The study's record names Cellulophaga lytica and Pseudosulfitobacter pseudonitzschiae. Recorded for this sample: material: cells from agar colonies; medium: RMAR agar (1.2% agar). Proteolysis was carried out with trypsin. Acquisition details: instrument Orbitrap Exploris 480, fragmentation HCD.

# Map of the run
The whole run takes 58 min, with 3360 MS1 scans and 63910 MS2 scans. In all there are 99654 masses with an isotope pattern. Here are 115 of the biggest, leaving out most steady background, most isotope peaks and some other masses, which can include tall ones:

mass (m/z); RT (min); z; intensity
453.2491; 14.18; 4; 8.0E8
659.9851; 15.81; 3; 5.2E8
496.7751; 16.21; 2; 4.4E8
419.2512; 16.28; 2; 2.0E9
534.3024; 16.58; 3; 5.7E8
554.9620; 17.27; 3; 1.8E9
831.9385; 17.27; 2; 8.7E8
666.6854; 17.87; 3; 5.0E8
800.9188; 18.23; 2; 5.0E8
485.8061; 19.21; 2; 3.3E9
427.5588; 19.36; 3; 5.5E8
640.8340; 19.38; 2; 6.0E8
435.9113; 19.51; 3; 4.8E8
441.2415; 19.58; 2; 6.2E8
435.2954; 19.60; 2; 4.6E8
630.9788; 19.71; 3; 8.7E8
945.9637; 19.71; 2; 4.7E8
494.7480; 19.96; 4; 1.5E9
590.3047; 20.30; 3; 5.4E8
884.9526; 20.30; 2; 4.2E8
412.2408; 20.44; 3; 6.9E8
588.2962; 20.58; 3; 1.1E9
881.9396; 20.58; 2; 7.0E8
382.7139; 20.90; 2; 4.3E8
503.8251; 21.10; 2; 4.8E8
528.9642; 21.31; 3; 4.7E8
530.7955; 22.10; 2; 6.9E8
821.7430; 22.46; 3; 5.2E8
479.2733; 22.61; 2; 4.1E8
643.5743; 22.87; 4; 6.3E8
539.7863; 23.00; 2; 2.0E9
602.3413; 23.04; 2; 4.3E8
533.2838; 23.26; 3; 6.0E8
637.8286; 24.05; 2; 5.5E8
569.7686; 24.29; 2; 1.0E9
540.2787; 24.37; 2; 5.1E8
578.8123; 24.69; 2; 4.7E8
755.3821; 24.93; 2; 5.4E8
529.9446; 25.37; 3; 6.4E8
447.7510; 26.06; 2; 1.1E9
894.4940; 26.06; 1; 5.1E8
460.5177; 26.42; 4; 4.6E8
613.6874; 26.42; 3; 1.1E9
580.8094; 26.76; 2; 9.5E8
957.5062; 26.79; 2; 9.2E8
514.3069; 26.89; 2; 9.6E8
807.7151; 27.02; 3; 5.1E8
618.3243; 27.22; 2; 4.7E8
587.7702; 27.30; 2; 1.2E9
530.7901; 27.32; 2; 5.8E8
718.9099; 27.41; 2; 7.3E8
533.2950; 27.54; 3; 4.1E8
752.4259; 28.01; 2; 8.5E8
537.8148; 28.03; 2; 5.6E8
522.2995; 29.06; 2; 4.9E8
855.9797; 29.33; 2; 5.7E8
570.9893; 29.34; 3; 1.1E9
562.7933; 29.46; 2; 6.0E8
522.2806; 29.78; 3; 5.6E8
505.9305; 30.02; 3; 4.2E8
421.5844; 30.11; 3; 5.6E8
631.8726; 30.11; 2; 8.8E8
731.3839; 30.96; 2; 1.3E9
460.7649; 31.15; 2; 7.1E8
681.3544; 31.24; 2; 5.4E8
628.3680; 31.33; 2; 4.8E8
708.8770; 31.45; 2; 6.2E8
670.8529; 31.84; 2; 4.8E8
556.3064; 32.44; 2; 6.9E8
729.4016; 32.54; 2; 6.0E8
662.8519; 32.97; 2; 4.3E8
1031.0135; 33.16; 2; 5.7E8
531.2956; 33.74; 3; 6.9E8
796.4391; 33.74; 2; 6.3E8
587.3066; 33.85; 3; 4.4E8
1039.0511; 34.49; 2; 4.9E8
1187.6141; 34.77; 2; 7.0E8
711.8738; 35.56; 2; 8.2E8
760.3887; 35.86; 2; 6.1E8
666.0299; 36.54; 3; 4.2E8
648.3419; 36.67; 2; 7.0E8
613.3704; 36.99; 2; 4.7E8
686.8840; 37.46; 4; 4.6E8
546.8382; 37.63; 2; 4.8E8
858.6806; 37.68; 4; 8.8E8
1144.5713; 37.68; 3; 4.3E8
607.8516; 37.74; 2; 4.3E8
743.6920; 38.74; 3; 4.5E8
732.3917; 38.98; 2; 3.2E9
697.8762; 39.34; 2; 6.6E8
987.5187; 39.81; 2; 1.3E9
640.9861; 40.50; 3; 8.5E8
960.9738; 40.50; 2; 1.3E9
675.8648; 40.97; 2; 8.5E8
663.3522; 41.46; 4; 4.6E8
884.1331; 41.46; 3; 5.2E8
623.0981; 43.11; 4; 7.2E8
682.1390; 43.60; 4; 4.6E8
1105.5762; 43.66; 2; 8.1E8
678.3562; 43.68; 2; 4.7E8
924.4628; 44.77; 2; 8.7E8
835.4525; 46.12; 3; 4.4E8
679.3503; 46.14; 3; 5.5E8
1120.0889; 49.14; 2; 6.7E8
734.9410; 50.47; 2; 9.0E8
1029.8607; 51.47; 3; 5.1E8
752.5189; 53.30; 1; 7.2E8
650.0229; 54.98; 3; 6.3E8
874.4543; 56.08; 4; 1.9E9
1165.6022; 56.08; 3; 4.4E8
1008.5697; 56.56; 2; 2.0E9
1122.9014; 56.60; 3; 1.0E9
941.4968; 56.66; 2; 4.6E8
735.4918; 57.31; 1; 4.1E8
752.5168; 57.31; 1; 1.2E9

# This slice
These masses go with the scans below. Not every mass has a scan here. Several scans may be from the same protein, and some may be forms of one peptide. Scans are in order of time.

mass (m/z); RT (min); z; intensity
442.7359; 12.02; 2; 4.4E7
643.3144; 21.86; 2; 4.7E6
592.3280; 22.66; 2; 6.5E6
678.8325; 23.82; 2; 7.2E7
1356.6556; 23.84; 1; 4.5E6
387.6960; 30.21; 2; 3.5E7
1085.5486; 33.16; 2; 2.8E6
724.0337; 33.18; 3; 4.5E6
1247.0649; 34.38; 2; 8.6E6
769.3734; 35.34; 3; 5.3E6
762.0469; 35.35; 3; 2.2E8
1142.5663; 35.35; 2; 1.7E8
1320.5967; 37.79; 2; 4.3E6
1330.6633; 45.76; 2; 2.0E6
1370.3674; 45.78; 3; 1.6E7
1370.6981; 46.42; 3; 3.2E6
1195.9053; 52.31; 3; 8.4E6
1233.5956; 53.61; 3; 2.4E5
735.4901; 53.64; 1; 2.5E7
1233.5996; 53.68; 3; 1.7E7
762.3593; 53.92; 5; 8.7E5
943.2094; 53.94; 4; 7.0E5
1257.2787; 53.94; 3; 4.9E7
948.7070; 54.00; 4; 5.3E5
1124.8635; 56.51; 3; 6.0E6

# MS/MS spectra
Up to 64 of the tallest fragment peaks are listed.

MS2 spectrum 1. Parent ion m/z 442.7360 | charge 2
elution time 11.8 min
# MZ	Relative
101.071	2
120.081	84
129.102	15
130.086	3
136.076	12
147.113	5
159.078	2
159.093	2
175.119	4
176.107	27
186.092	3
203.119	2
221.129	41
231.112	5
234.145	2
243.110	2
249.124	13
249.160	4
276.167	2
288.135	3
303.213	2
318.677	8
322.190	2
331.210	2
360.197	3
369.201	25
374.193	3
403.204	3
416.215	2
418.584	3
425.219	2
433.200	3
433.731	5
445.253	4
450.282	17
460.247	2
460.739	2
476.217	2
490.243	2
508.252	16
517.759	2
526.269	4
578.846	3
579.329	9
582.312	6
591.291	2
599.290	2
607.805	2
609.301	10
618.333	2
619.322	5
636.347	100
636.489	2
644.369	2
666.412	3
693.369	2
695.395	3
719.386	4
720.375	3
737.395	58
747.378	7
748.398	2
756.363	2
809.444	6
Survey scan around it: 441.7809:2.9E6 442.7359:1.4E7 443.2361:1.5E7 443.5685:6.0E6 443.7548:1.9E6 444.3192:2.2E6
Candidates:
1) FTGEFRK, probability 0.99
From: TonB-dependent receptor plug (Celly_2491, F0RI27)
Assigned peaks: 120.081 imm F, 129.102 y1-H2O, 130.086 y1-NH3, 147.113 y1, 159.078 TG internal, 221.129 a2, 231.112 b2-H2O, 249.124 b2, 288.135 b3-H2O, 303.213 y2, 318.677 y5++, 360.197 y6-H2O++, 369.201 y6++, 433.731 p-H2O++, 450.282 y3, 490.243 GEFR internal, 579.329 y4, 618.333 y5-H2O, 619.322 y5-NH3, 636.347 y5, 719.386 y6-H2O, 720.375 y6-NH3, 737.395 y6
Probably co-isolated: LYNQNLHNGVR (3+, m/z 443.23): 175.119 y1, 331.210 y3, 445.253 y4, 582.312 y5, 695.395 y6, 809.444 y7

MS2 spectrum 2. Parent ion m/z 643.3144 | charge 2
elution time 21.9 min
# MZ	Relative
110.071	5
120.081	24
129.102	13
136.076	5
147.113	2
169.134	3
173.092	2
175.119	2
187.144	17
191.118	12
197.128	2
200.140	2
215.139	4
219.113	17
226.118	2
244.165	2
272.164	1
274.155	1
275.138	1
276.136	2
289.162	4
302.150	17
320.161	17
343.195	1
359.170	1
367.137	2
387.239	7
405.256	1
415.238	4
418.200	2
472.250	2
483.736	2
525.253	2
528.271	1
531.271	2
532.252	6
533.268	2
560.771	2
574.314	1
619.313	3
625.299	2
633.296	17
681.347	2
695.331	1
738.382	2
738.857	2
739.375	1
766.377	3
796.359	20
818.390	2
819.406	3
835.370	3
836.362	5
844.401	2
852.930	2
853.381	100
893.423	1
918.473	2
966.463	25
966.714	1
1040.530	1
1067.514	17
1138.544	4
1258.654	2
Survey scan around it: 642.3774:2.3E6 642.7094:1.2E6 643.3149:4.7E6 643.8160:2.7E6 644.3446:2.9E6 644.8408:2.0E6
Candidates:
1) FATIGYTNENR, probability 0.99
From: TonB-dependent receptor plug (Celly_2491, F0RI27)
Assigned peaks: 120.081 imm F, 136.076 imm Y, 173.092 AT internal, 175.119 y1, 187.144 TI-CO internal, 191.118 a2, 197.128 TI-H2O internal, 215.139 TI internal, 219.113 b2, 289.162 y2, 302.150 b3-H2O, 320.161 b3, 343.195 ATIG internal, 415.238 b4-H2O, 418.200 y3, 483.736 y8++, 525.253 y9-H2O++, 532.252 y4, 560.771 y10-H2O++, 633.296 y5, 796.359 y6, 835.370 y7-H2O, 836.362 y7-NH3, 853.381 y7, 966.463 y8, 1067.514 y9, 1138.544 y10

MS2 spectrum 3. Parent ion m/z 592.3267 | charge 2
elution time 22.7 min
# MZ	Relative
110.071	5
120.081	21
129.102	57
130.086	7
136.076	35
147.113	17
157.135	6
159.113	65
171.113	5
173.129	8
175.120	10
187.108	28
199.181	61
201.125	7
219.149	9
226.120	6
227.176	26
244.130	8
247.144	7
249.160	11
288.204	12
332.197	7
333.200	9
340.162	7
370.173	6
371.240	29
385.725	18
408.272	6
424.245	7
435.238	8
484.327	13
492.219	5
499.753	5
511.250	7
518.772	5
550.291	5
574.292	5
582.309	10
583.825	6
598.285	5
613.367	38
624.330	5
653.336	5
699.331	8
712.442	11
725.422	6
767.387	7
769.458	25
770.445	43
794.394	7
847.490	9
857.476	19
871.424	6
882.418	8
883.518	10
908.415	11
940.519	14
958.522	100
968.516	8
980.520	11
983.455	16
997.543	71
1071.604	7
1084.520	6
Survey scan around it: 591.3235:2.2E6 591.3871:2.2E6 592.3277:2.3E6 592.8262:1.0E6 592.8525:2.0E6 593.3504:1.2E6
Candidates:
1) SVGGNGVEIPVR, probability 0.99
From: TonB-dependent receptor plug (Celly_2491, F0RI27)
Assigned peaks: 159.113 a2, 175.120 y1, 187.108 b2, 226.120 b3-H2O, 244.130 b3, 371.240 y3, 484.327 y4, 613.367 y5, 712.442 y6, 769.458 y7, 940.519 y9, 980.520 y10-NH3, 997.543 y10

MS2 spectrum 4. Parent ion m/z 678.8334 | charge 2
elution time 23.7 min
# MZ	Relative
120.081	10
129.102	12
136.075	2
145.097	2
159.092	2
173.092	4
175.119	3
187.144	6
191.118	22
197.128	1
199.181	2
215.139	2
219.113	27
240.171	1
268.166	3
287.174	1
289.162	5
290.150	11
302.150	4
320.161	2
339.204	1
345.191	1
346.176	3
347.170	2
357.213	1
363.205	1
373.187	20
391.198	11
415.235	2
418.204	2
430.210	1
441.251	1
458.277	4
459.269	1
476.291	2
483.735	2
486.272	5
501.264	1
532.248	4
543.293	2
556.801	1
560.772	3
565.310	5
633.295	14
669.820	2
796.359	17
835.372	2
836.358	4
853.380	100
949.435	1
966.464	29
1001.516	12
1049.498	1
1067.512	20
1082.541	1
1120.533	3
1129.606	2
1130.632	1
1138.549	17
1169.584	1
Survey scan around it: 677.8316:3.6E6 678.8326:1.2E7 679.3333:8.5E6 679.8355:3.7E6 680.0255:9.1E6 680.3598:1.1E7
Relative to scan 2, this peptide measures about 71.04 Da heavier. Shared peaks include scan 2's y4, y5, y6, y7, y8, y8++, y9 and y10. Shifted by that mass: scan 2's b2 to 290.150 (b3 here), b3 to 391.198 (b4 here).
Candidates:
1) AFATIGYTNENR, probability 0.99
From: TonB-dependent receptor plug (Celly_2491, F0RI27)
Assigned peaks: 120.081 imm F, 136.075 imm Y, 145.097 AT-CO internal, 173.092 AT internal, 175.119 y1, 187.144 TI-CO internal, 191.118 a2, 197.128 TI-H2O internal, 215.139 TI internal, 219.113 b2, 289.162 y2, 290.150 b3, 302.150 FAT-H2O internal, 320.161 FAT internal, 363.205 a4, 373.187 b4-H2O, 391.198 b4, 418.204 y3, 483.735 y8++, 486.272 b5-H2O, 532.248 y4, 543.293 b6-H2O, 560.772 y10-H2O++, 633.295 y5, 669.820 p-H2O++, 796.359 y6, 835.372 y7-H2O, 836.358 y7-NH3, 853.380 y7, 949.435 y8-NH3, 966.464 y8, 1049.498 y9-H2O, 1067.512 y9, 1120.533 y10-H2O, 1138.549 y10

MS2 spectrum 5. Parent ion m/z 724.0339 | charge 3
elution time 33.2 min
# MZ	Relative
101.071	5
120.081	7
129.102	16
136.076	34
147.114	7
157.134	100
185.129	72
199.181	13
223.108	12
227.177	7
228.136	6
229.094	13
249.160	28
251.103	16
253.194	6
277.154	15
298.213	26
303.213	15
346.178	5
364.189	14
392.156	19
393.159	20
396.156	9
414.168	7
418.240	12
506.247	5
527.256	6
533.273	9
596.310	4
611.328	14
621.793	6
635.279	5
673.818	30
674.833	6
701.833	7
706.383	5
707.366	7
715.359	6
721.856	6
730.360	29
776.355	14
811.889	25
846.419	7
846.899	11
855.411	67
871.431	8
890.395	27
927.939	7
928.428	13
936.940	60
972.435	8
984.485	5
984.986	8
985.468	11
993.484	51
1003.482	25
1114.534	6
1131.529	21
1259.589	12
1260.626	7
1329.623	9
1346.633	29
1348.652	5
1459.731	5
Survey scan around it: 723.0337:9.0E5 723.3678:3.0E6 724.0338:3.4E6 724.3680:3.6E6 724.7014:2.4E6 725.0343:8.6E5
Candidates:
1) AILYSYLSQQLNNEDDRK, probability 0.99
From: TonB-dependent receptor plug (Celly_2491, F0RI27)
Assigned peaks: 101.071 imm Q, 129.102 y1-H2O, 136.076 imm Y, 147.114 y1, 157.134 a2, 185.129 b2, 199.181 IL-CO internal, 223.108 YS-CO internal, 227.177 IL internal, 228.136 LN internal, 229.094 NN internal, 249.160 LY-CO internal, 251.103 YS internal, 277.154 LY internal, 298.213 b3, 303.213 y2, 346.178 LYS-H2O internal, 364.189 LYS internal, 396.156 YSY-H2O internal, 414.168 YSY internal, 418.240 y3, 533.273 y4, 621.793 y10-NH3++, 673.818 y11++, 721.856 y12-NH3++, 730.360 y12++, 776.355 y6, 811.889 y13++, 846.899 y14-NH3++, 855.411 y14++, 890.395 y7, 927.939 y15-H2O++, 928.428 y15-NH3++, 936.940 y15++, 984.485 y16-H2O++, 984.986 y16-H2O++ 13C, 985.468 y8-H2O, 993.484 y16++, 1003.482 y8, 1131.529 y9, 1259.589 y10, 1346.633 y11, 1459.731 y12

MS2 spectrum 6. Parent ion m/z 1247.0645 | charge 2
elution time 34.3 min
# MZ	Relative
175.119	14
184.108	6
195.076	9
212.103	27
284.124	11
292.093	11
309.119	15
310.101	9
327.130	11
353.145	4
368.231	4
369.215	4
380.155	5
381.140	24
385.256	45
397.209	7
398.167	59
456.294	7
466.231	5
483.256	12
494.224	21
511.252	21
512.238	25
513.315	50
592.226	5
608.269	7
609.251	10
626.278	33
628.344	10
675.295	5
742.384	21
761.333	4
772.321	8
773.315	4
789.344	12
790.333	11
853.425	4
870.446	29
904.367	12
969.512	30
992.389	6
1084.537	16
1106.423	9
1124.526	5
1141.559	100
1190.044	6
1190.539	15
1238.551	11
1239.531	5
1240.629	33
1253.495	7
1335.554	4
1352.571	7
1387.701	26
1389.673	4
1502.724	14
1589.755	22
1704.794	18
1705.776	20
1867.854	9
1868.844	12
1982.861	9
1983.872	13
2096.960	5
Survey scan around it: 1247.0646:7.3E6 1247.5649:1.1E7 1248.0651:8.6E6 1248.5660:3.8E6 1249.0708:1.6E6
Candidates:
1) NPDALDYDSDFVGDVQNDGAPIR, probability 0.99
From: TonB-dependent receptor plug (Celly_2491, F0RI27)
Assigned peaks: 175.119 y1, 184.108 a2, 195.076 b2-NH3, 212.103 b2, 284.124 PDA internal, 309.119 b3-H2O, 310.101 b3-NH3, 327.130 b3, 368.231 y3-NH3, 380.155 b4-H2O, 381.140 b4-NH3, 385.256 y3, 397.209 PDAL internal, 398.167 b4, 456.294 y4, 483.256 a5, 494.224 b5-NH3, 511.252 b5, 512.238 PDALD internal, 513.315 y5, 608.269 b6-H2O, 609.251 b6-NH3, 626.278 b6, 628.344 y6, 675.295 PDALDY internal, 742.384 y7, 772.321 b7-NH3, 789.344 b7, 870.446 y8, 904.367 b8, 969.512 y9, 1084.537 y10, 1106.423 b10, 1124.526 y11-NH3, 1141.559 y11, 1190.044 y22++, 1190.539 y22++ 13C, 1238.551 p-NH3++, 1240.629 y12, 1253.495 b11, 1352.571 b12, 1387.701 y13, 1502.724 y14, 1589.755 y15, 1704.794 y16, 1867.854 y17, 1868.844 y17 13C, 1982.861 y18, 1983.872 y18 13C

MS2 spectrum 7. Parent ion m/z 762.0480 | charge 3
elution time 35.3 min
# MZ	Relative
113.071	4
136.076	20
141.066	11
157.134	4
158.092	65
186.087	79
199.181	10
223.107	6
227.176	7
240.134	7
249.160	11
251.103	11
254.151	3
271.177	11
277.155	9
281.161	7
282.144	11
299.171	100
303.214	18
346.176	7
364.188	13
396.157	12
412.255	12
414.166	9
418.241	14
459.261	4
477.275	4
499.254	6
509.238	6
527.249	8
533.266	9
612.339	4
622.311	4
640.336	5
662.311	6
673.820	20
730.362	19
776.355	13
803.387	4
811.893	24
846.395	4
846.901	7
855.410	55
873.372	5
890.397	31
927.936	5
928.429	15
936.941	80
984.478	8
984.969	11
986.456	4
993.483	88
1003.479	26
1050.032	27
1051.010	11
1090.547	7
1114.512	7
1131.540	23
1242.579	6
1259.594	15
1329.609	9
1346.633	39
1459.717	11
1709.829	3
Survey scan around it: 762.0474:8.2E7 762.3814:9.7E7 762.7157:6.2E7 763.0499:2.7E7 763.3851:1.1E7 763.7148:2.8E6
Against scan 5, the neutral mass is about 114.04 Da heavier. The peaks in common include that scan's y11, y11++, y12, y12++, y13++, y14++, y15++ and y16++. Shifted by that mass: that scan's b2 to 299.171 (b3 here), b3 to 412.255 (b4 here).
Candidates:
1) NAILYSYLSQQLNNEDDRK, probability 0.99
From: TonB-dependent receptor plug (Celly_2491, F0RI27)
Assigned peaks: 136.076 imm Y, 158.092 a2, 186.087 b2, 199.181 IL-CO internal, 223.107 YS-CO internal, 227.176 IL internal, 249.160 LY-CO internal, 251.103 YS internal, 271.177 a3, 277.155 LY internal, 281.161 b3-H2O, 282.144 b3-NH3, 299.171 b3, 303.214 y2, 346.176 LYS-H2O internal, 364.188 LYS internal, 396.157 YSY-H2O internal, 412.255 b4, 414.166 YSY internal, 418.241 y3, 477.275 ILYS internal, 527.249 LYSY internal, 533.266 y4, 662.311 y5, 673.820 y11++, 730.362 y12++, 776.355 y6, 803.387 y13-NH3++, 811.893 y13++, 846.395 y14-H2O++, 846.901 y14-NH3++, 855.410 y14++, 873.372 y7-NH3, 890.397 y7, 927.936 y15-H2O++, 928.429 y15-NH3++, 936.941 y15++, 984.478 y16-H2O++, 984.969 y16-NH3++, 986.456 y8-NH3, 993.483 y16++, 1003.479 y8, 1050.032 y17++, 1114.512 y9-NH3, 1131.540 y9, 1242.579 y10-NH3, 1259.594 y10, 1329.609 y11-NH3, 1346.633 y11, 1459.717 y12

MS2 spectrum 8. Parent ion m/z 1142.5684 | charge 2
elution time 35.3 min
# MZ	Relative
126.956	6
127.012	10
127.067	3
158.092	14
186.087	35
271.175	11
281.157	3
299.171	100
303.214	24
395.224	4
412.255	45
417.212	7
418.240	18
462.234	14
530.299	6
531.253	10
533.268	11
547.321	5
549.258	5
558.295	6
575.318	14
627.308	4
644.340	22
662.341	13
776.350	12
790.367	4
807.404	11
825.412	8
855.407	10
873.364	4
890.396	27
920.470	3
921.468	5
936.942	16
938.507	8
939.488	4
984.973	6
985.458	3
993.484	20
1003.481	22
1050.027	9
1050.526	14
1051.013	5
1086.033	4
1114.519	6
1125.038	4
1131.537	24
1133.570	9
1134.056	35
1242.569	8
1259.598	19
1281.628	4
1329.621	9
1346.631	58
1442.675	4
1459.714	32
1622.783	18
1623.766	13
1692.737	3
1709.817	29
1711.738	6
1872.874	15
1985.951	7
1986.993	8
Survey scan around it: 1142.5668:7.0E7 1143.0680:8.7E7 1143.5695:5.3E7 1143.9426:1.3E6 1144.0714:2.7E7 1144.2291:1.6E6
Same neutral mass as scan 7, in a different charge state and at about the same time. The peaks in common include scan 7's y9, y10, y11, y12, y14++, y15++, y16++ and y17++.
Candidates:
1) NAILYSYLSQQLNNEDDRK, probability 0.99
From: TonB-dependent receptor plug (Celly_2491, F0RI27)
Assigned peaks: 158.092 a2, 186.087 b2, 271.175 a3, 281.157 b3-H2O, 299.171 b3, 303.214 y2, 395.224 b4-NH3, 412.255 b4, 418.240 y3, 533.268 y4, 547.321 a5, 558.295 b5-NH3, 575.318 b5, 644.340 b6-H2O, 776.350 y6, 807.404 b7-H2O, 825.412 b7, 855.407 y14++, 873.364 y7-NH3, 890.396 y7, 921.468 b8-NH3, 936.942 y15++, 938.507 b8, 984.973 y16-NH3++, 993.484 y16++, 1003.481 y8, 1050.027 y17++, 1050.526 y17++ 13C, 1114.519 y9-NH3, 1131.537 y9, 1133.570 p-H2O++, 1134.056 p-NH3++, 1242.569 y10-NH3, 1259.598 y10, 1346.631 y11, 1442.675 y12-NH3, 1459.714 y12, 1622.783 y13, 1709.817 y14, 1872.874 y15, 1985.951 y16

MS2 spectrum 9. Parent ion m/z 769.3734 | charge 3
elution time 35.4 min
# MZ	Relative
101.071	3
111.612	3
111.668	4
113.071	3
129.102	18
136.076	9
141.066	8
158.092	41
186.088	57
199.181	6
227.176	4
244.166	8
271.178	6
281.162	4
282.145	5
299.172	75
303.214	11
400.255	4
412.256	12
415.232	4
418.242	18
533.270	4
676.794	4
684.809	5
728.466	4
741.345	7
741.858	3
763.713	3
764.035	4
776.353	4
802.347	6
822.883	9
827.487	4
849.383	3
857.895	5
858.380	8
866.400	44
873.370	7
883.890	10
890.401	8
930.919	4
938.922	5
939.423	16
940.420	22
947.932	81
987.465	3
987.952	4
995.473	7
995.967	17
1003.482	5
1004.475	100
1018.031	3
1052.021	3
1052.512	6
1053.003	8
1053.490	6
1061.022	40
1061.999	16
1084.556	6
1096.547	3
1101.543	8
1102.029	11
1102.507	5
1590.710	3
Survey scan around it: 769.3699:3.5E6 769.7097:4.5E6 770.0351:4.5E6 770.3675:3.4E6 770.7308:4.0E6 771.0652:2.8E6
Candidates: unassigned

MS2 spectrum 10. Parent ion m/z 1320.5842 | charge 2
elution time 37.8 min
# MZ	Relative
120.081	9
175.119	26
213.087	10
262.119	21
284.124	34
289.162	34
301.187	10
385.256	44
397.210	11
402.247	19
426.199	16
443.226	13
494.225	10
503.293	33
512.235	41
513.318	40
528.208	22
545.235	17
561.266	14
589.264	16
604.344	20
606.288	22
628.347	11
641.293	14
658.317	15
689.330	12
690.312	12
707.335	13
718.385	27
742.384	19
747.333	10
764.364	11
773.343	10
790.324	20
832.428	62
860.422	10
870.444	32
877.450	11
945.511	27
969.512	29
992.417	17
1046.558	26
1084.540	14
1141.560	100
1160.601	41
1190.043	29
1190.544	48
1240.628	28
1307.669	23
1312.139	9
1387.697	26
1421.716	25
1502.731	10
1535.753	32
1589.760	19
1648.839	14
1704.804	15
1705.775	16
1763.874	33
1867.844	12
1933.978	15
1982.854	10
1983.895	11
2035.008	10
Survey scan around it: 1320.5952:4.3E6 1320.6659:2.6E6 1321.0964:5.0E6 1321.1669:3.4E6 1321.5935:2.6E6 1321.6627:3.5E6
Against scan 6, the neutral mass is about 147.04 Da heavier. Recurring here: that scan's y10, y11, y12, y13, y14, y15, y17 and y22++.
Candidates:
1) FNPDALDYDSDFVGDVQNDGAPIR, probability 0.90
From: TonB-dependent receptor plug (Celly_2491, F0RI27)
Assigned peaks: 120.081 imm F, 175.119 y1, 213.087 PD internal, 262.119 b2, 284.124 PDA internal, 385.256 y3, 397.210 PDAL internal, 512.235 PDALD internal, 513.318 y5, 528.208 b5-NH3, 545.235 b5, 628.347 y6, 641.293 b6-NH3, 658.317 b6, 742.384 y7, 773.343 b7, 870.444 y8, 969.512 y9, 1084.540 y10, 1141.560 y11, 1190.043 y22++, 1190.544 y22++ 13C, 1240.628 y12, 1387.697 y13, 1502.731 y14, 1589.760 y15, 1867.844 y17

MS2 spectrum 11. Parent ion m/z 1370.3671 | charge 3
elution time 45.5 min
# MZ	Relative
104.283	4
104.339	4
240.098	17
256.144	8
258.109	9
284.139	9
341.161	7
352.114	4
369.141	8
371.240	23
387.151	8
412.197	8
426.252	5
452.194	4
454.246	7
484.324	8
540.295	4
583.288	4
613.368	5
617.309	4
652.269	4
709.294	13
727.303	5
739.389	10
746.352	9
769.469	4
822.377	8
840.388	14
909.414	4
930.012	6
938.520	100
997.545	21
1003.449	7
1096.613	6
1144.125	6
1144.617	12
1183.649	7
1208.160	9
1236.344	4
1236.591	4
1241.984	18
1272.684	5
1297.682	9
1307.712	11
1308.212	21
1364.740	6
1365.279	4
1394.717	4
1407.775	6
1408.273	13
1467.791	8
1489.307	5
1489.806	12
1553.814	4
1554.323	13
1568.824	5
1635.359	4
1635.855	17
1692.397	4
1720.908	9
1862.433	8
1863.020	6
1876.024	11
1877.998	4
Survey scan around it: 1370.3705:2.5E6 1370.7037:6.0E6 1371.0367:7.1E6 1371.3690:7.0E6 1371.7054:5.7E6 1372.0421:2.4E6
Against scan 3, this peptide measures about 2925.44 Da heavier. Recurring here: scan 3's y3, y4, y5, y7 and y10.
Candidates:
1) EQEPWGLYEYSIAQKPWQPPLTGLNSVGGNGVEIPVR, probability 0.99
From: TonB-dependent receptor plug (Celly_2491, F0RI27)
Assigned peaks: 240.098 b2-H2O, 256.144 PW-CO internal, 258.109 b2, 284.139 PW internal, 341.161 PWG internal, 369.141 b3-H2O, 371.240 y3, 387.151 b3, 412.197 PWQ internal, 454.246 PWGL internal, 484.324 y4, 540.295 y11-NH3++, 613.368 y5, 617.309 PWGLY internal, 652.269 b5-H2O, 709.294 b6-H2O, 727.303 b6, 746.352 PWGLYE internal, 769.469 y7, 822.377 b7-H2O, 840.388 b7, 930.012 y19-NH3++, 938.520 y19++, 997.545 y10, 1003.449 b8, 1096.613 y11, 1144.125 y22++, 1144.617 y22++ 13C, 1183.649 y12, 1208.160 y23++, 1297.682 y13, 1307.712 y25++, 1308.212 y25++ 13C, 1407.775 y27++, 1408.273 y27++ 13C, 1467.791 y15, 1489.307 y28++, 1489.806 y28++ 13C, 1553.814 y29++, 1554.323 y29++ 13C, 1568.824 y16, 1635.359 y30++, 1876.024 y19

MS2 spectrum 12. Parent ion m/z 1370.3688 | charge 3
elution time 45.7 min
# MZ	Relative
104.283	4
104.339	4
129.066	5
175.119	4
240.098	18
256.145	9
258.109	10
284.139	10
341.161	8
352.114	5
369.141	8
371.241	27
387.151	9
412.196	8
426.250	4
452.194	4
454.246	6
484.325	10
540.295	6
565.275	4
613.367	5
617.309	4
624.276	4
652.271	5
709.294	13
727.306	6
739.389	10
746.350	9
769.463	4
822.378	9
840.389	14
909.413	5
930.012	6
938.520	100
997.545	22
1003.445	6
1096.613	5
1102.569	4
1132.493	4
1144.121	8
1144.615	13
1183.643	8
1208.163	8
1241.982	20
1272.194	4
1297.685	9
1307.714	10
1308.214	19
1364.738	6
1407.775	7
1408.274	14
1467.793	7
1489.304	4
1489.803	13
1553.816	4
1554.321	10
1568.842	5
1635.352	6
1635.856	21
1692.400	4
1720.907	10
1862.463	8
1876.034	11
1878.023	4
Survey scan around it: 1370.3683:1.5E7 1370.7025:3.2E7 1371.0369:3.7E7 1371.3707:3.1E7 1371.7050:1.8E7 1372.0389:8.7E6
Same precursor as scan 11 and at about the same time. The peaks in common include that scan's y19++, y22++, y23++, y25++, y27++, y28++, y29++ and y30++.
Candidates:
1) EQEPWGLYEYSIAQKPWQPPLTGLNSVGGNGVEIPVR, probability 0.99
From: TonB-dependent receptor plug (Celly_2491, F0RI27)
Assigned peaks: 175.119 y1, 240.098 b2-H2O, 256.145 PW-CO internal, 258.109 b2, 284.139 PW internal, 341.161 PWG internal, 369.141 b3-H2O, 371.241 y3, 387.151 b3, 412.196 PWQ internal, 454.246 PWGL internal, 484.325 y4, 540.295 y11-NH3++, 613.367 y5, 617.309 PWGLY internal, 652.271 b5-H2O, 709.294 b6-H2O, 727.306 b6, 746.350 PWGLYE internal, 769.463 y7, 822.378 b7-H2O, 840.389 b7, 930.012 y19-NH3++, 938.520 y19++, 997.545 y10, 1003.445 b8, 1096.613 y11, 1132.493 b9, 1144.121 y22++, 1144.615 y22++ 13C, 1183.643 y12, 1208.163 y23++, 1272.194 y24++, 1297.685 y13, 1307.714 y25++, 1308.214 y25++ 13C, 1407.775 y27++, 1408.274 y27++ 13C, 1467.793 y15, 1489.304 y28++, 1489.803 y28++ 13C, 1553.816 y29++, 1554.321 y29++ 13C, 1568.842 y16, 1635.352 y30++, 1635.856 y30++ 13C, 1876.034 y19

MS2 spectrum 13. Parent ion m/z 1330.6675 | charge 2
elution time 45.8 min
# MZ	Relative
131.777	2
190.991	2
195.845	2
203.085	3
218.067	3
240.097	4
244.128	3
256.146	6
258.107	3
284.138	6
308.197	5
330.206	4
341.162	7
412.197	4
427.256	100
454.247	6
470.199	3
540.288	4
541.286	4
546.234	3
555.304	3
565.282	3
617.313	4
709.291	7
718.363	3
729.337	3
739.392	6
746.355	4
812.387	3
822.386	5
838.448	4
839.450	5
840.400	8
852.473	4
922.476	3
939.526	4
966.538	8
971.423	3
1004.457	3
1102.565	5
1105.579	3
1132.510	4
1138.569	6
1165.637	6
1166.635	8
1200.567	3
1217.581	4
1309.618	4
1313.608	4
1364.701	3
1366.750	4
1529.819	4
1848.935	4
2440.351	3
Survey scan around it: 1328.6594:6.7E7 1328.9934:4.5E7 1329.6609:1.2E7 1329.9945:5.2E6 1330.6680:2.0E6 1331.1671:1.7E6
Relative to scan 11, this peptide measures about 1448.76 Da lighter. The two peak together, so the shorter may have broken off the longer in the ion source. Shared peaks include scan 11's b2 and b7. Moved by the same mass: scan 11's y19 to 427.256 (y4 here).
Candidates:
1) EQEPWGLYEYSIAQKPWQPPLT, probability 0.90
From: TonB-dependent receptor plug (Celly_2491, F0RI27)
Assigned peaks: 240.097 b2-H2O, 256.146 PW-CO internal, 258.107 b2, 284.138 PW internal, 308.197 PPL internal, 330.206 y3, 341.162 PWG internal, 412.197 PWQ internal, 427.256 y4, 454.247 PWGL internal, 555.304 y5, 617.313 PWGLY internal, 709.291 b6-H2O, 746.355 PWGLYE internal, 822.386 b7-H2O, 838.448 y7, 840.400 b7, 966.538 y8, 1132.510 b9, 1165.637 y10, 1166.635 y10 13C

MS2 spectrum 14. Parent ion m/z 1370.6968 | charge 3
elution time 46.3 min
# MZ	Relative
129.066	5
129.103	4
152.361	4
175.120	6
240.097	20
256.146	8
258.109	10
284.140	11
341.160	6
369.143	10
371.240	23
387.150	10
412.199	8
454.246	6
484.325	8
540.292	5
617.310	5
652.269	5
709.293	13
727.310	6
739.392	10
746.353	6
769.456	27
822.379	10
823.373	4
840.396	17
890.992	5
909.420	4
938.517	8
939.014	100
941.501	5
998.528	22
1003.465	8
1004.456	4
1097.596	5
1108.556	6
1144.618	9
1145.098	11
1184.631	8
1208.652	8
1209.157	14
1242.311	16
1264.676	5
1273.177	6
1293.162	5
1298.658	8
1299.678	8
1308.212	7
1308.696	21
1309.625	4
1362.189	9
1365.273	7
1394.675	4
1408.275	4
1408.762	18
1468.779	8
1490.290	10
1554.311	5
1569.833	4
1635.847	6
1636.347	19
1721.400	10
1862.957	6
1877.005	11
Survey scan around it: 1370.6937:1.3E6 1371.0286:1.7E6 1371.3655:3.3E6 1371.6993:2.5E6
Relative to scan 12, this peptide measures about 0.98 Da heavier. Shared peaks include scan 12's b3, b6, b7, b8, y1, y3, y4 and y7. Shifted by that mass: that scan's y10 to 998.528, y11 to 1097.596, y12 to 1184.631, y13 to 1298.658, y15 to 1468.779.
Candidates:
1) EQEPWGLYEYSIAQKPWQPPLTGLNSVGGN(+0.98)GVEIPVR, probability 0.98
From: TonB-dependent receptor plug (Celly_2491, F0RI27)
Assigned peaks: 175.120 y1, 240.097 b2-H2O, 256.146 PW-CO internal, 258.109 b2, 284.140 PW internal, 341.160 PWG internal, 369.143 b3-H2O, 371.240 y3, 387.150 b3, 412.199 PWQ internal, 454.246 PWGL internal, 484.325 y4, 540.292 y11-H2O++, 617.310 PWGLY internal, 652.269 b5-H2O, 709.293 b6-H2O, 727.310 b6, 746.353 PWGLYE internal, 769.456 y7, 822.379 b7-H2O, 823.373 b7-NH3, 840.396 b7, 939.014 y19++, 941.501 y9, 998.528 y10, 1003.465 b8, 1097.596 y11, 1144.618 y22++, 1184.631 y12, 1208.652 y23++, 1209.157 y23++ 13C, 1298.658 y13, 1299.678 y25-NH3++, 1308.212 y25++, 1408.275 y27++, 1468.779 y15, 1554.311 y29++, 1569.833 y16, 1635.847 y30++, 1636.347 y30++ 13C, 1877.005 y19

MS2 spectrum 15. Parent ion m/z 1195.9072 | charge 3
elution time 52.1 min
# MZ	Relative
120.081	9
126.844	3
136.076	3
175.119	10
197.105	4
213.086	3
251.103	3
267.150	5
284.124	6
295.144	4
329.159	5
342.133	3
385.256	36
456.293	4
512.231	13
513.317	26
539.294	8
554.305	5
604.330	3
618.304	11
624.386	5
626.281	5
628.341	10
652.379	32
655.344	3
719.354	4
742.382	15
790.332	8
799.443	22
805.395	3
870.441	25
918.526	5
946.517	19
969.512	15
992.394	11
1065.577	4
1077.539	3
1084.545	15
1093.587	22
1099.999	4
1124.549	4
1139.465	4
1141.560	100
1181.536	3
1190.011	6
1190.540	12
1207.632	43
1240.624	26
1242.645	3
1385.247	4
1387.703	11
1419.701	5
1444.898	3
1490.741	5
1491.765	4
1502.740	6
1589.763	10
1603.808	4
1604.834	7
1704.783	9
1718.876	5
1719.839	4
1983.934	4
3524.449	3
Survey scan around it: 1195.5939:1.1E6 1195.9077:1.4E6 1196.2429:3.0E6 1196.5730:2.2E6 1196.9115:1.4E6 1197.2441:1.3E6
Relative to scan 10, this peptide measures about 945.55 Da heavier. Shared peaks include that scan's y8, y9, y10, y11, y12, y13, y14 and y15. Moved by the same mass: scan 10's b7 to 1718.876 (b15 here).
Candidates:
1) GRDPLIFFFNPDALDYDSDFVGDVQNDGAPIR, probability 0.99
From: TonB-dependent receptor plug (Celly_2491, F0RI27)
Assigned peaks: 120.081 imm F, 136.076 imm Y, 175.119 y1, 197.105 b2-NH3, 213.086 DP internal, 267.150 FF-CO internal, 284.124 PDA internal, 295.144 FF internal, 329.159 b3, 385.256 y3, 456.293 y4, 513.317 y5, 539.294 b5, 624.386 a6, 628.341 y6, 652.379 b6, 742.382 y7, 799.443 b7, 870.441 y8, 918.526 a8, 946.517 b8, 969.512 y9, 1084.545 y10, 1093.587 b9, 1099.999 b19++, 1124.549 y11-NH3, 1141.560 y11, 1181.536 y22-NH3++, 1207.632 b10, 1240.624 y12, 1387.703 y13, 1419.701 b12, 1490.741 b13, 1502.740 y14, 1589.763 y15, 1603.808 b14, 1704.783 y16, 1718.876 b15

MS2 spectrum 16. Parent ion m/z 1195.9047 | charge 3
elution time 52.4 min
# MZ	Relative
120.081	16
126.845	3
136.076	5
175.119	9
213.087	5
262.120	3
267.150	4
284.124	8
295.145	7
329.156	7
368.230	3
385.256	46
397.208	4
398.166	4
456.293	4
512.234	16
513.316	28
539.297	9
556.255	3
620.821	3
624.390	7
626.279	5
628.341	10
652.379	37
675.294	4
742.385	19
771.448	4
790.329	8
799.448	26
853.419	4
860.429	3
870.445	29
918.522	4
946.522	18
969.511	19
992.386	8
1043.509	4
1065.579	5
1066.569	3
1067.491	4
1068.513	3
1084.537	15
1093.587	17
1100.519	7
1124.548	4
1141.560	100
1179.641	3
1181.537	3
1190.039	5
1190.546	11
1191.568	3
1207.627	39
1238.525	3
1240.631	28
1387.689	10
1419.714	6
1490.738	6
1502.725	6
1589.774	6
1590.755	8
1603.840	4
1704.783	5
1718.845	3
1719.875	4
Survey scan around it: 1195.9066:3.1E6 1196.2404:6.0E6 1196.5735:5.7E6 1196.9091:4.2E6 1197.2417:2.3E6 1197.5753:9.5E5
Same precursor as scan 15 and at about the same time. Recurring here: scan 15's y9, y10, y11, y12, y13, y14, y15 and y16.
Candidates:
1) GRDPLIFFFNPDALDYDSDFVGDVQNDGAPIR, probability 0.99
From: TonB-dependent receptor plug (Celly_2491, F0RI27)
Assigned peaks: 120.081 imm F, 136.076 imm Y, 175.119 y1, 213.087 DP internal, 262.120 FN internal, 267.150 FF-CO internal, 284.124 PDA internal, 295.145 FF internal, 329.156 b3, 368.230 y3-NH3, 385.256 y3, 397.208 PDAL internal, 398.166 NPDA internal, 456.293 y4, 512.234 PDALD internal, 513.316 y5, 539.297 b5, 556.255 FFFN internal, 620.821 y12++, 628.341 y6, 652.379 b6, 742.385 y7, 771.448 a7, 799.448 b7, 853.419 y8-NH3, 870.445 y8, 918.522 a8, 946.522 b8, 969.511 y9, 1084.537 y10, 1093.587 b9, 1124.548 y11-NH3, 1141.560 y11, 1181.537 y22-NH3++, 1190.039 y22++, 1190.546 y22++ 13C, 1207.627 b10, 1240.631 y12, 1387.689 y13, 1419.714 b12, 1490.738 b13, 1502.725 y14, 1589.774 y15, 1603.840 b14, 1704.783 y16, 1718.845 b15

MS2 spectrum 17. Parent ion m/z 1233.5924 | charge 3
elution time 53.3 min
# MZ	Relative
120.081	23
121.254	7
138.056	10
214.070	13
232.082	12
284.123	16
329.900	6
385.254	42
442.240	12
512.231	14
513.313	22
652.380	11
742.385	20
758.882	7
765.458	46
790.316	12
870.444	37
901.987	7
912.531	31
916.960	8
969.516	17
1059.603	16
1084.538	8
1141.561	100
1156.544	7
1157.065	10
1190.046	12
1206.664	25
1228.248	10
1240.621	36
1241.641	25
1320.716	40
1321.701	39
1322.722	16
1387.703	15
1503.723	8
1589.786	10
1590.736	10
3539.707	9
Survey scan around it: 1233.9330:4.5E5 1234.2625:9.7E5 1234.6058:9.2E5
Compared with scan 15, this peptide measures about 113.06 Da heavier. The peaks in common include scan 15's y7, y8, y9, y10, y11, y12, y13 and y15. Moved by the same mass, divided by the ion's charge: scan 15's b9 to 1206.664 (b10 here), b10 to 1320.716 (b11 here), b19++ to 1156.544 (b20++ here).
Candidates:
1) LGRDPLIFFFNPDALDYDSDFVGDVQNDGAPIR, probability 0.90
From: TonB-dependent receptor plug (Celly_2491, F0RI27)
Assigned peaks: 120.081 imm F, 284.123 PDA internal, 385.254 y3, 442.240 b4, 513.313 y5, 652.380 b6, 742.385 y7, 765.458 b7, 870.444 y8, 912.531 b8, 969.516 y9, 1059.603 b9, 1084.538 y10, 1141.561 y11, 1156.544 b20++, 1190.046 y22++, 1206.664 b10, 1240.621 y12, 1320.716 b11, 1387.703 y13, 1589.786 y15

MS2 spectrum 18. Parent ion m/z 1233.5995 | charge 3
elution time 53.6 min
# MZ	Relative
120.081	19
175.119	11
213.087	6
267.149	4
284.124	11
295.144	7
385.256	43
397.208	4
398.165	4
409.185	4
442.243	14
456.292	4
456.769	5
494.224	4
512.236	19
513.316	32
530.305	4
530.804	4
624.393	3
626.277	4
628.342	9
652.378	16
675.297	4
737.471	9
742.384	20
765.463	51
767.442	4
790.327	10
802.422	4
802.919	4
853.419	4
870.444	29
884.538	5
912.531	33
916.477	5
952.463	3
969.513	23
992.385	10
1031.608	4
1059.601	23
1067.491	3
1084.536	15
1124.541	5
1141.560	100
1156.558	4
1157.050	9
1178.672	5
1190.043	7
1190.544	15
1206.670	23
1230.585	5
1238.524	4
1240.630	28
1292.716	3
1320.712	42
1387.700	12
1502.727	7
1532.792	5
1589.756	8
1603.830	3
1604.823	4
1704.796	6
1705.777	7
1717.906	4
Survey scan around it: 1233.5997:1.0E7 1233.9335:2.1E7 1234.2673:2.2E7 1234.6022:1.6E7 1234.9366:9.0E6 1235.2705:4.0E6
Same precursor as scan 17 and at about the same time. The peaks in common include that scan's y8, y9, y10, y11, y12, y13, y15 and y22++.
Candidates:
1) LGRDPLIFFFNPDALDYDSDFVGDVQNDGAPIR, probability 0.99
From: TonB-dependent receptor plug (Celly_2491, F0RI27)
Assigned peaks: 120.081 imm F, 175.119 y1, 213.087 DP internal, 267.149 FF-CO internal, 284.124 PDA internal, 295.144 FF internal, 385.256 y3, 397.208 PDAL internal, 398.165 NPDA internal, 409.185 FFN internal, 442.243 b4, 456.292 y4, 456.769 b8++, 512.236 PDALD internal, 513.316 y5, 530.305 b9++, 530.804 b9++ 13C, 628.342 y6, 652.378 b6, 675.297 PDALDY internal, 737.471 a7, 742.384 y7, 765.463 b7, 802.422 b14++, 802.919 b14++ 13C, 853.419 y8-NH3, 870.444 y8, 884.538 a8, 912.531 b8, 916.477 b16++, 969.513 y9, 1031.608 a9, 1059.601 b9, 1084.536 y10, 1124.541 y11-NH3, 1141.560 y11, 1156.558 b20++, 1157.050 b20++ 13C, 1178.672 a10, 1190.043 y22++, 1190.544 y22++ 13C, 1206.670 b10, 1240.630 y12, 1292.716 a11, 1320.712 b11, 1387.700 y13, 1502.727 y14, 1532.792 b13, 1589.756 y15, 1603.830 b14, 1604.823 b14 13C, 1704.796 y16

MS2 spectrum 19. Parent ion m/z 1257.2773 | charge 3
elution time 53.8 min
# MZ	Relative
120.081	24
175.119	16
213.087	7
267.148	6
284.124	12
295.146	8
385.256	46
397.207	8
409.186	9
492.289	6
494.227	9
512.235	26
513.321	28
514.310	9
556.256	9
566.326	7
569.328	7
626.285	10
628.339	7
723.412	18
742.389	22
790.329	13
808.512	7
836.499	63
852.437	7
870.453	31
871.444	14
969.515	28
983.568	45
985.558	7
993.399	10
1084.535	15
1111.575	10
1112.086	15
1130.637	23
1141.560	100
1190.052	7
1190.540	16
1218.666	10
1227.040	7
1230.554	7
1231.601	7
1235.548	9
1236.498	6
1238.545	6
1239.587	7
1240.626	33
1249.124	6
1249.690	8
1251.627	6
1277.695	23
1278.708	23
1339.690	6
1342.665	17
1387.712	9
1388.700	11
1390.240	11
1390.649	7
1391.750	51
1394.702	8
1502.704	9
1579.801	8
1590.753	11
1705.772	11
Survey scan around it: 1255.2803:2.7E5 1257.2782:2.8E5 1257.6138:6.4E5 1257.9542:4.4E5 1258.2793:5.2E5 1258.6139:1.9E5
Relative to scan 18, this peptide measures about 71.03 Da heavier. Recurring here: that scan's y8, y9, y10, y11, y12, y13, y14 and y22++. Moved by the same mass, divided by the ion's charge: scan 18's b6 to 723.412 (b7 here), b7 to 836.499 (b8 here), b8 to 983.568 (b9 here), b8++ to 492.289 (b9++ here), b9 to 1130.637 (b10 here).
Candidates:
1) ALGRDPLIFFFNPDALDYDSDFVGDVQNDGAPIR, probability 0.99
From: TonB-dependent receptor plug (Celly_2491, F0RI27)
Assigned peaks: 120.081 imm F, 175.119 y1, 213.087 DP internal, 267.148 FF-CO internal, 284.124 PDA internal, 295.146 FF internal, 385.256 y3, 397.207 PDAL internal, 409.186 FFN internal, 492.289 b9++, 512.235 PDALD internal, 513.321 y5, 556.256 FFFN internal, 628.339 y6, 723.412 b7, 742.389 y7, 836.499 b8, 852.437 y8-H2O, 870.453 y8, 969.515 y9, 983.568 b9, 1084.535 y10, 1130.637 b10, 1141.560 y11, 1190.052 y22++, 1238.545 y23-NH3++, 1240.626 y12, 1277.695 b11, 1278.708 b11 13C, 1387.712 y13, 1391.750 b12, 1502.704 y14

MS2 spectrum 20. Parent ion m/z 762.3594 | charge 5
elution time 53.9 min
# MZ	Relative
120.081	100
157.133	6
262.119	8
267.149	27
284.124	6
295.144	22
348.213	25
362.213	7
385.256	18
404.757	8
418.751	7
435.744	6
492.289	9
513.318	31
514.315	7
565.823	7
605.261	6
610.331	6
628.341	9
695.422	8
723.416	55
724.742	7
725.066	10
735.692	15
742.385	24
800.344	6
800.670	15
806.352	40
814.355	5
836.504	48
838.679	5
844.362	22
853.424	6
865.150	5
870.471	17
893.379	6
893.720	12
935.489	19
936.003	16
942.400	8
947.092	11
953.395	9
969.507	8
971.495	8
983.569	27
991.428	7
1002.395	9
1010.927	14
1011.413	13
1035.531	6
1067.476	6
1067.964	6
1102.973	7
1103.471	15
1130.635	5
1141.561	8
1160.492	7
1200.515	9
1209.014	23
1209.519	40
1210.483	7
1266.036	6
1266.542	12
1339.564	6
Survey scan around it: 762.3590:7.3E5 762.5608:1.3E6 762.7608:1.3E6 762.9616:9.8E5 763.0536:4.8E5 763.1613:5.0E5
Relative to scan 19, the neutral mass is about 37.95 Da heavier. Recurring here: scan 19's b9++, b10, y3, y5, y6, y7, y9 and y11. Shifted by that mass, divided by the ion's charge: that scan's y22++ to 1209.014.
Candidates:
1) ALGRDPLIFFFNPDALDYDSDFVGDVQNDGAPIR with a calcium ion in place of two protons (+37.947 Da); the site is not settled, probability 0.90
From: TonB-dependent receptor plug (Celly_2491, F0RI27)
Assigned peaks: 120.081 imm F, 157.133 a2, 262.119 FN internal, 267.149 FF-CO internal, 284.124 PDA internal, 295.144 FF internal, 362.213 b7++, 385.256 y3, 418.751 b8++, 492.289 b9++, 513.318 y5, 565.823 b10++, 610.331 b6, 628.341 y6, 695.422 a7, 723.416 b7, 742.385 y7, 814.355 y15++, 836.504 b8, 853.424 y8-NH3, 953.395 y17++, 969.507 y9, 983.569 b9, 1002.395 y18-NH3++, 1102.973 y20++, 1103.471 y20++ 13C, 1130.635 b10, 1141.561 y11, 1160.492 y21++, 1209.014 y22++, 1209.519 y22++ 13C, 1266.036 y23++, 1266.542 y23++ 13C, 1339.564 y24++

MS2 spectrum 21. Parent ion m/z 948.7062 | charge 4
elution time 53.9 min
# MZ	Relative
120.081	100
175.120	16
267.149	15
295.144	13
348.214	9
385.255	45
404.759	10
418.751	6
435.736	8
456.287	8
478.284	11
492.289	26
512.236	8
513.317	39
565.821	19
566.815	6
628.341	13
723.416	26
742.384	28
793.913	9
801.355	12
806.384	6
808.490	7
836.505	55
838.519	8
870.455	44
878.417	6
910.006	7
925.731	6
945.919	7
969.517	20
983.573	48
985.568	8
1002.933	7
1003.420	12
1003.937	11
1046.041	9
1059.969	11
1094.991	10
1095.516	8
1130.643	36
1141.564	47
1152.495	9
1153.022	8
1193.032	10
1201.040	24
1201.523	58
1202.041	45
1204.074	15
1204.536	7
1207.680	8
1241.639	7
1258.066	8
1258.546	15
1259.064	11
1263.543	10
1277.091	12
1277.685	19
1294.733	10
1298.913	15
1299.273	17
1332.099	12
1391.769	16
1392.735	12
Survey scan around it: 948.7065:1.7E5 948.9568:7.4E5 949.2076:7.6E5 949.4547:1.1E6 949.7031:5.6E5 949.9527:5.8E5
Relative to scan 19, this peptide measures about 21.99 Da heavier. The peaks in common include scan 19's y1, y3, y5, y6, y7, y8, y9 and y11. Moved by the same mass, divided by the ion's charge: that scan's y22++ to 1201.040.
Candidates:
1) ALGRDPLIFFFNPDALDYDSDFVGDVQNDGAPIR and a sodium ion in place of a proton (+21.982 Da), position not fixed by the fragments, probability 0.90
From: TonB-dependent receptor plug (Celly_2491, F0RI27)
Assigned peaks: 120.081 imm F, 175.120 y1, 267.149 FF-CO internal, 295.144 FF internal, 385.255 y3, 418.751 b8++, 456.287 y4, 492.289 b9++, 512.236 PDALD internal, 513.317 y5, 565.821 b10++, 628.341 y6, 723.416 b7, 742.384 y7, 793.913 b14-NH3++, 806.384 y15++, 836.505 b8, 870.455 y8, 969.517 y9, 983.573 b9, 1002.933 y18++, 1094.991 y20++, 1130.643 b10, 1141.564 y11, 1152.495 y21++, 1201.040 y22++, 1258.066 y23++, 1277.685 b11, 1391.769 b12

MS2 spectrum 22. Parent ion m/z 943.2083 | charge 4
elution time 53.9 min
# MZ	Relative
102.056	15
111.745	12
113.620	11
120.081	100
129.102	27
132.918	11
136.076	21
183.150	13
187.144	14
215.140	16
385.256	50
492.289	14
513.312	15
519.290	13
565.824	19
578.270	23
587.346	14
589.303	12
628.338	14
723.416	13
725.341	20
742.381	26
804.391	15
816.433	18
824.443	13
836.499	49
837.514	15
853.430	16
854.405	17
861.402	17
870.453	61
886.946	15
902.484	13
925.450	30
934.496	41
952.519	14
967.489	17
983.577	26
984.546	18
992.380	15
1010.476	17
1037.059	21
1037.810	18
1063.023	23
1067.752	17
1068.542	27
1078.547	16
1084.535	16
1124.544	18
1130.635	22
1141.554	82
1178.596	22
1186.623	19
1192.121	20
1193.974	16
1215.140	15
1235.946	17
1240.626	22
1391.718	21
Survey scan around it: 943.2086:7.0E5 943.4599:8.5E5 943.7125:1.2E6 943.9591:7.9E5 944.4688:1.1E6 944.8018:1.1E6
Same neutral mass as scan 19, in a different charge state and at about the same time. The peaks in common include that scan's y3, y5, y6, y7, y8, y10, y11 and y12.
Candidates:
1) ALGRDPLIFFFNPDALDYDSDFVGDVQNDGAPIR, probability 0.90
From: TonB-dependent receptor plug (Celly_2491, F0RI27)
Assigned peaks: 120.081 imm F, 136.076 imm Y, 385.256 y3, 492.289 b9++, 513.312 y5, 565.824 b10++, 628.338 y6, 723.416 b7, 742.381 y7, 836.499 b8, 853.430 y8-NH3, 870.453 y8, 925.450 y33++++, 983.577 b9, 1084.535 y10, 1124.544 y11-NH3, 1130.635 b10, 1141.554 y11, 1240.626 y12

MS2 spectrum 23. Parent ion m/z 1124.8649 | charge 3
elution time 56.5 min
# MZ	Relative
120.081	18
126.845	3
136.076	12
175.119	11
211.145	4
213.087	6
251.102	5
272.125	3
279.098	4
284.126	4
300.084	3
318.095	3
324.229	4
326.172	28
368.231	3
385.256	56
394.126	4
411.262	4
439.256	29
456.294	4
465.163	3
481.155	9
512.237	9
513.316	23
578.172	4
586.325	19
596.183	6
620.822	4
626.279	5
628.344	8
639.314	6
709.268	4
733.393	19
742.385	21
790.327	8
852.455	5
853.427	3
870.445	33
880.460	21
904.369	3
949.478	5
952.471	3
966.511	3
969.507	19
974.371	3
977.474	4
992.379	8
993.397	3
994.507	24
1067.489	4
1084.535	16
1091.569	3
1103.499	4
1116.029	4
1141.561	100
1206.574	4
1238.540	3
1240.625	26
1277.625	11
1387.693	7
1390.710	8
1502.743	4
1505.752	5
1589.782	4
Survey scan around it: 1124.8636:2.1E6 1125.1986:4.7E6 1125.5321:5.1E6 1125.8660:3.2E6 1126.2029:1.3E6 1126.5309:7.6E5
Against scan 16, this peptide measures about 213.12 Da lighter. Shared peaks include that scan's y8, y9, y10, y11, y12, y12++, y13 and y14. Moved by the same mass: scan 16's b5 to 326.172 (b3 here), b6 to 439.256 (b4 here), b7 to 586.325 (b5 here), b8 to 733.393 (b6 here), b9 to 880.460 (b7 here).
Candidates:
1) DPLIFFFNPDALDYDSDFVGDVQNDGAPIR, probability 0.99
From: TonB-dependent receptor plug (Celly_2491, F0RI27)
Assigned peaks: 120.081 imm F, 136.076 imm Y, 175.119 y1, 211.145 PL internal, 213.087 b2, 251.102 DY-CO internal, 272.125 VGD internal, 279.098 DY internal, 284.126 PDA internal, 300.084 DSD-H2O internal, 318.095 DSD internal, 324.229 PLI internal, 326.172 b3, 368.231 y3-NH3, 385.256 y3, 394.126 DYD internal, 411.262 a4, 439.256 b4, 456.294 y4, 465.163 DSDF internal, 481.155 DYDS internal, 512.237 PDALD internal, 513.316 y5, 586.325 b5, 620.822 y12++, 628.344 y6, 733.393 b6, 742.385 y7, 853.427 y8-NH3, 870.445 y8, 880.460 b7, 966.511 a8, 969.507 y9, 977.474 b8-NH3, 994.507 b8, 1084.535 y10, 1091.569 b9, 1141.561 y11, 1206.574 b10, 1238.540 y23-NH3++, 1240.625 y12, 1277.625 b11, 1387.693 y13, 1390.710 b12, 1502.743 y14, 1505.752 b13

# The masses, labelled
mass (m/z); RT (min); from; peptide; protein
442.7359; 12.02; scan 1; FTGEFRK; TonB-dependent receptor plug (F0RI27)
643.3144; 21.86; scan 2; FATIGYTNENR; TonB-dependent receptor plug (F0RI27)
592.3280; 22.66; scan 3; SVGGNGVEIPVR; TonB-dependent receptor plug (F0RI27)
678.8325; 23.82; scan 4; AFATIGYTNENR; TonB-dependent receptor plug (F0RI27)
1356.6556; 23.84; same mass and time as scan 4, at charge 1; AFATIGYTNENR; TonB-dependent receptor plug (F0RI27)
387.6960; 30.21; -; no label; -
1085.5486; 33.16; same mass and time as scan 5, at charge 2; AILYSYLSQQLNNEDDRK; TonB-dependent receptor plug (F0RI27)
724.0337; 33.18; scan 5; AILYSYLSQQLNNEDDRK; TonB-dependent receptor plug (F0RI27)
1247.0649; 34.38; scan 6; NPDALDYDSDFVGDVQNDGAPIR; TonB-dependent receptor plug (F0RI27)
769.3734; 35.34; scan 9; no label; -
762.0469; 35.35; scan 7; NAILYSYLSQQLNNEDDRK; TonB-dependent receptor plug (F0RI27)
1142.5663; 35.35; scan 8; NAILYSYLSQQLNNEDDRK; TonB-dependent receptor plug (F0RI27)
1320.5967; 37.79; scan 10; FNPDALDYDSDFVGDVQNDGAPIR; TonB-dependent receptor plug (F0RI27)
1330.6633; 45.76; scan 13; EQEPWGLYEYSIAQKPWQPPLT; TonB-dependent receptor plug (F0RI27)
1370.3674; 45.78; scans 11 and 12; EQEPWGLYEYSIAQKPWQPPLTGLNSVGGNGVEIPVR; TonB-dependent receptor plug (F0RI27)
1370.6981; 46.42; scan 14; EQEPWGLYEYSIAQKPWQPPLTGLNSVGGN(+0.98)GVEIPVR; TonB-dependent receptor plug (F0RI27)
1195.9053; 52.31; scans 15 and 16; GRDPLIFFFNPDALDYDSDFVGDVQNDGAPIR; TonB-dependent receptor plug (F0RI27)
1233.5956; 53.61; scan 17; LGRDPLIFFFNPDALDYDSDFVGDVQNDGAPIR; TonB-dependent receptor plug (F0RI27)
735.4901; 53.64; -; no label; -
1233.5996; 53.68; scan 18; LGRDPLIFFFNPDALDYDSDFVGDVQNDGAPIR; TonB-dependent receptor plug (F0RI27)
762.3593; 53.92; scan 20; ALGRDPLIFFFNPDALDYDSDFVGDVQNDGAPIR + a calcium ion in place of two protons (+37.947 Da) (site open); TonB-dependent receptor plug (F0RI27)
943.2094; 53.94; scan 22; ALGRDPLIFFFNPDALDYDSDFVGDVQNDGAPIR; TonB-dependent receptor plug (F0RI27)
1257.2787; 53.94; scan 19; ALGRDPLIFFFNPDALDYDSDFVGDVQNDGAPIR; TonB-dependent receptor plug (F0RI27)
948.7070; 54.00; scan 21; ALGRDPLIFFFNPDALDYDSDFVGDVQNDGAPIR, carrying a sodium ion in place of a proton (+21.982 Da) at an undetermined site; TonB-dependent receptor plug (F0RI27)
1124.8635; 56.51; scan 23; DPLIFFFNPDALDYDSDFVGDVQNDGAPIR; TonB-dependent receptor plug (F0RI27)

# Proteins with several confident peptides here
- Scans 1, 2, 3, 4, 5, 6, 7, 8, 10, 11, 12, 13, 14, 15, 16, 17, 18, 19, 20, 21, 22 and 23: 14 peptides of TonB-dependent receptor plug (Celly_2491, F0RI27). These scans cover residues 276-309, 349-355 and 360-427 of its 1027 residues.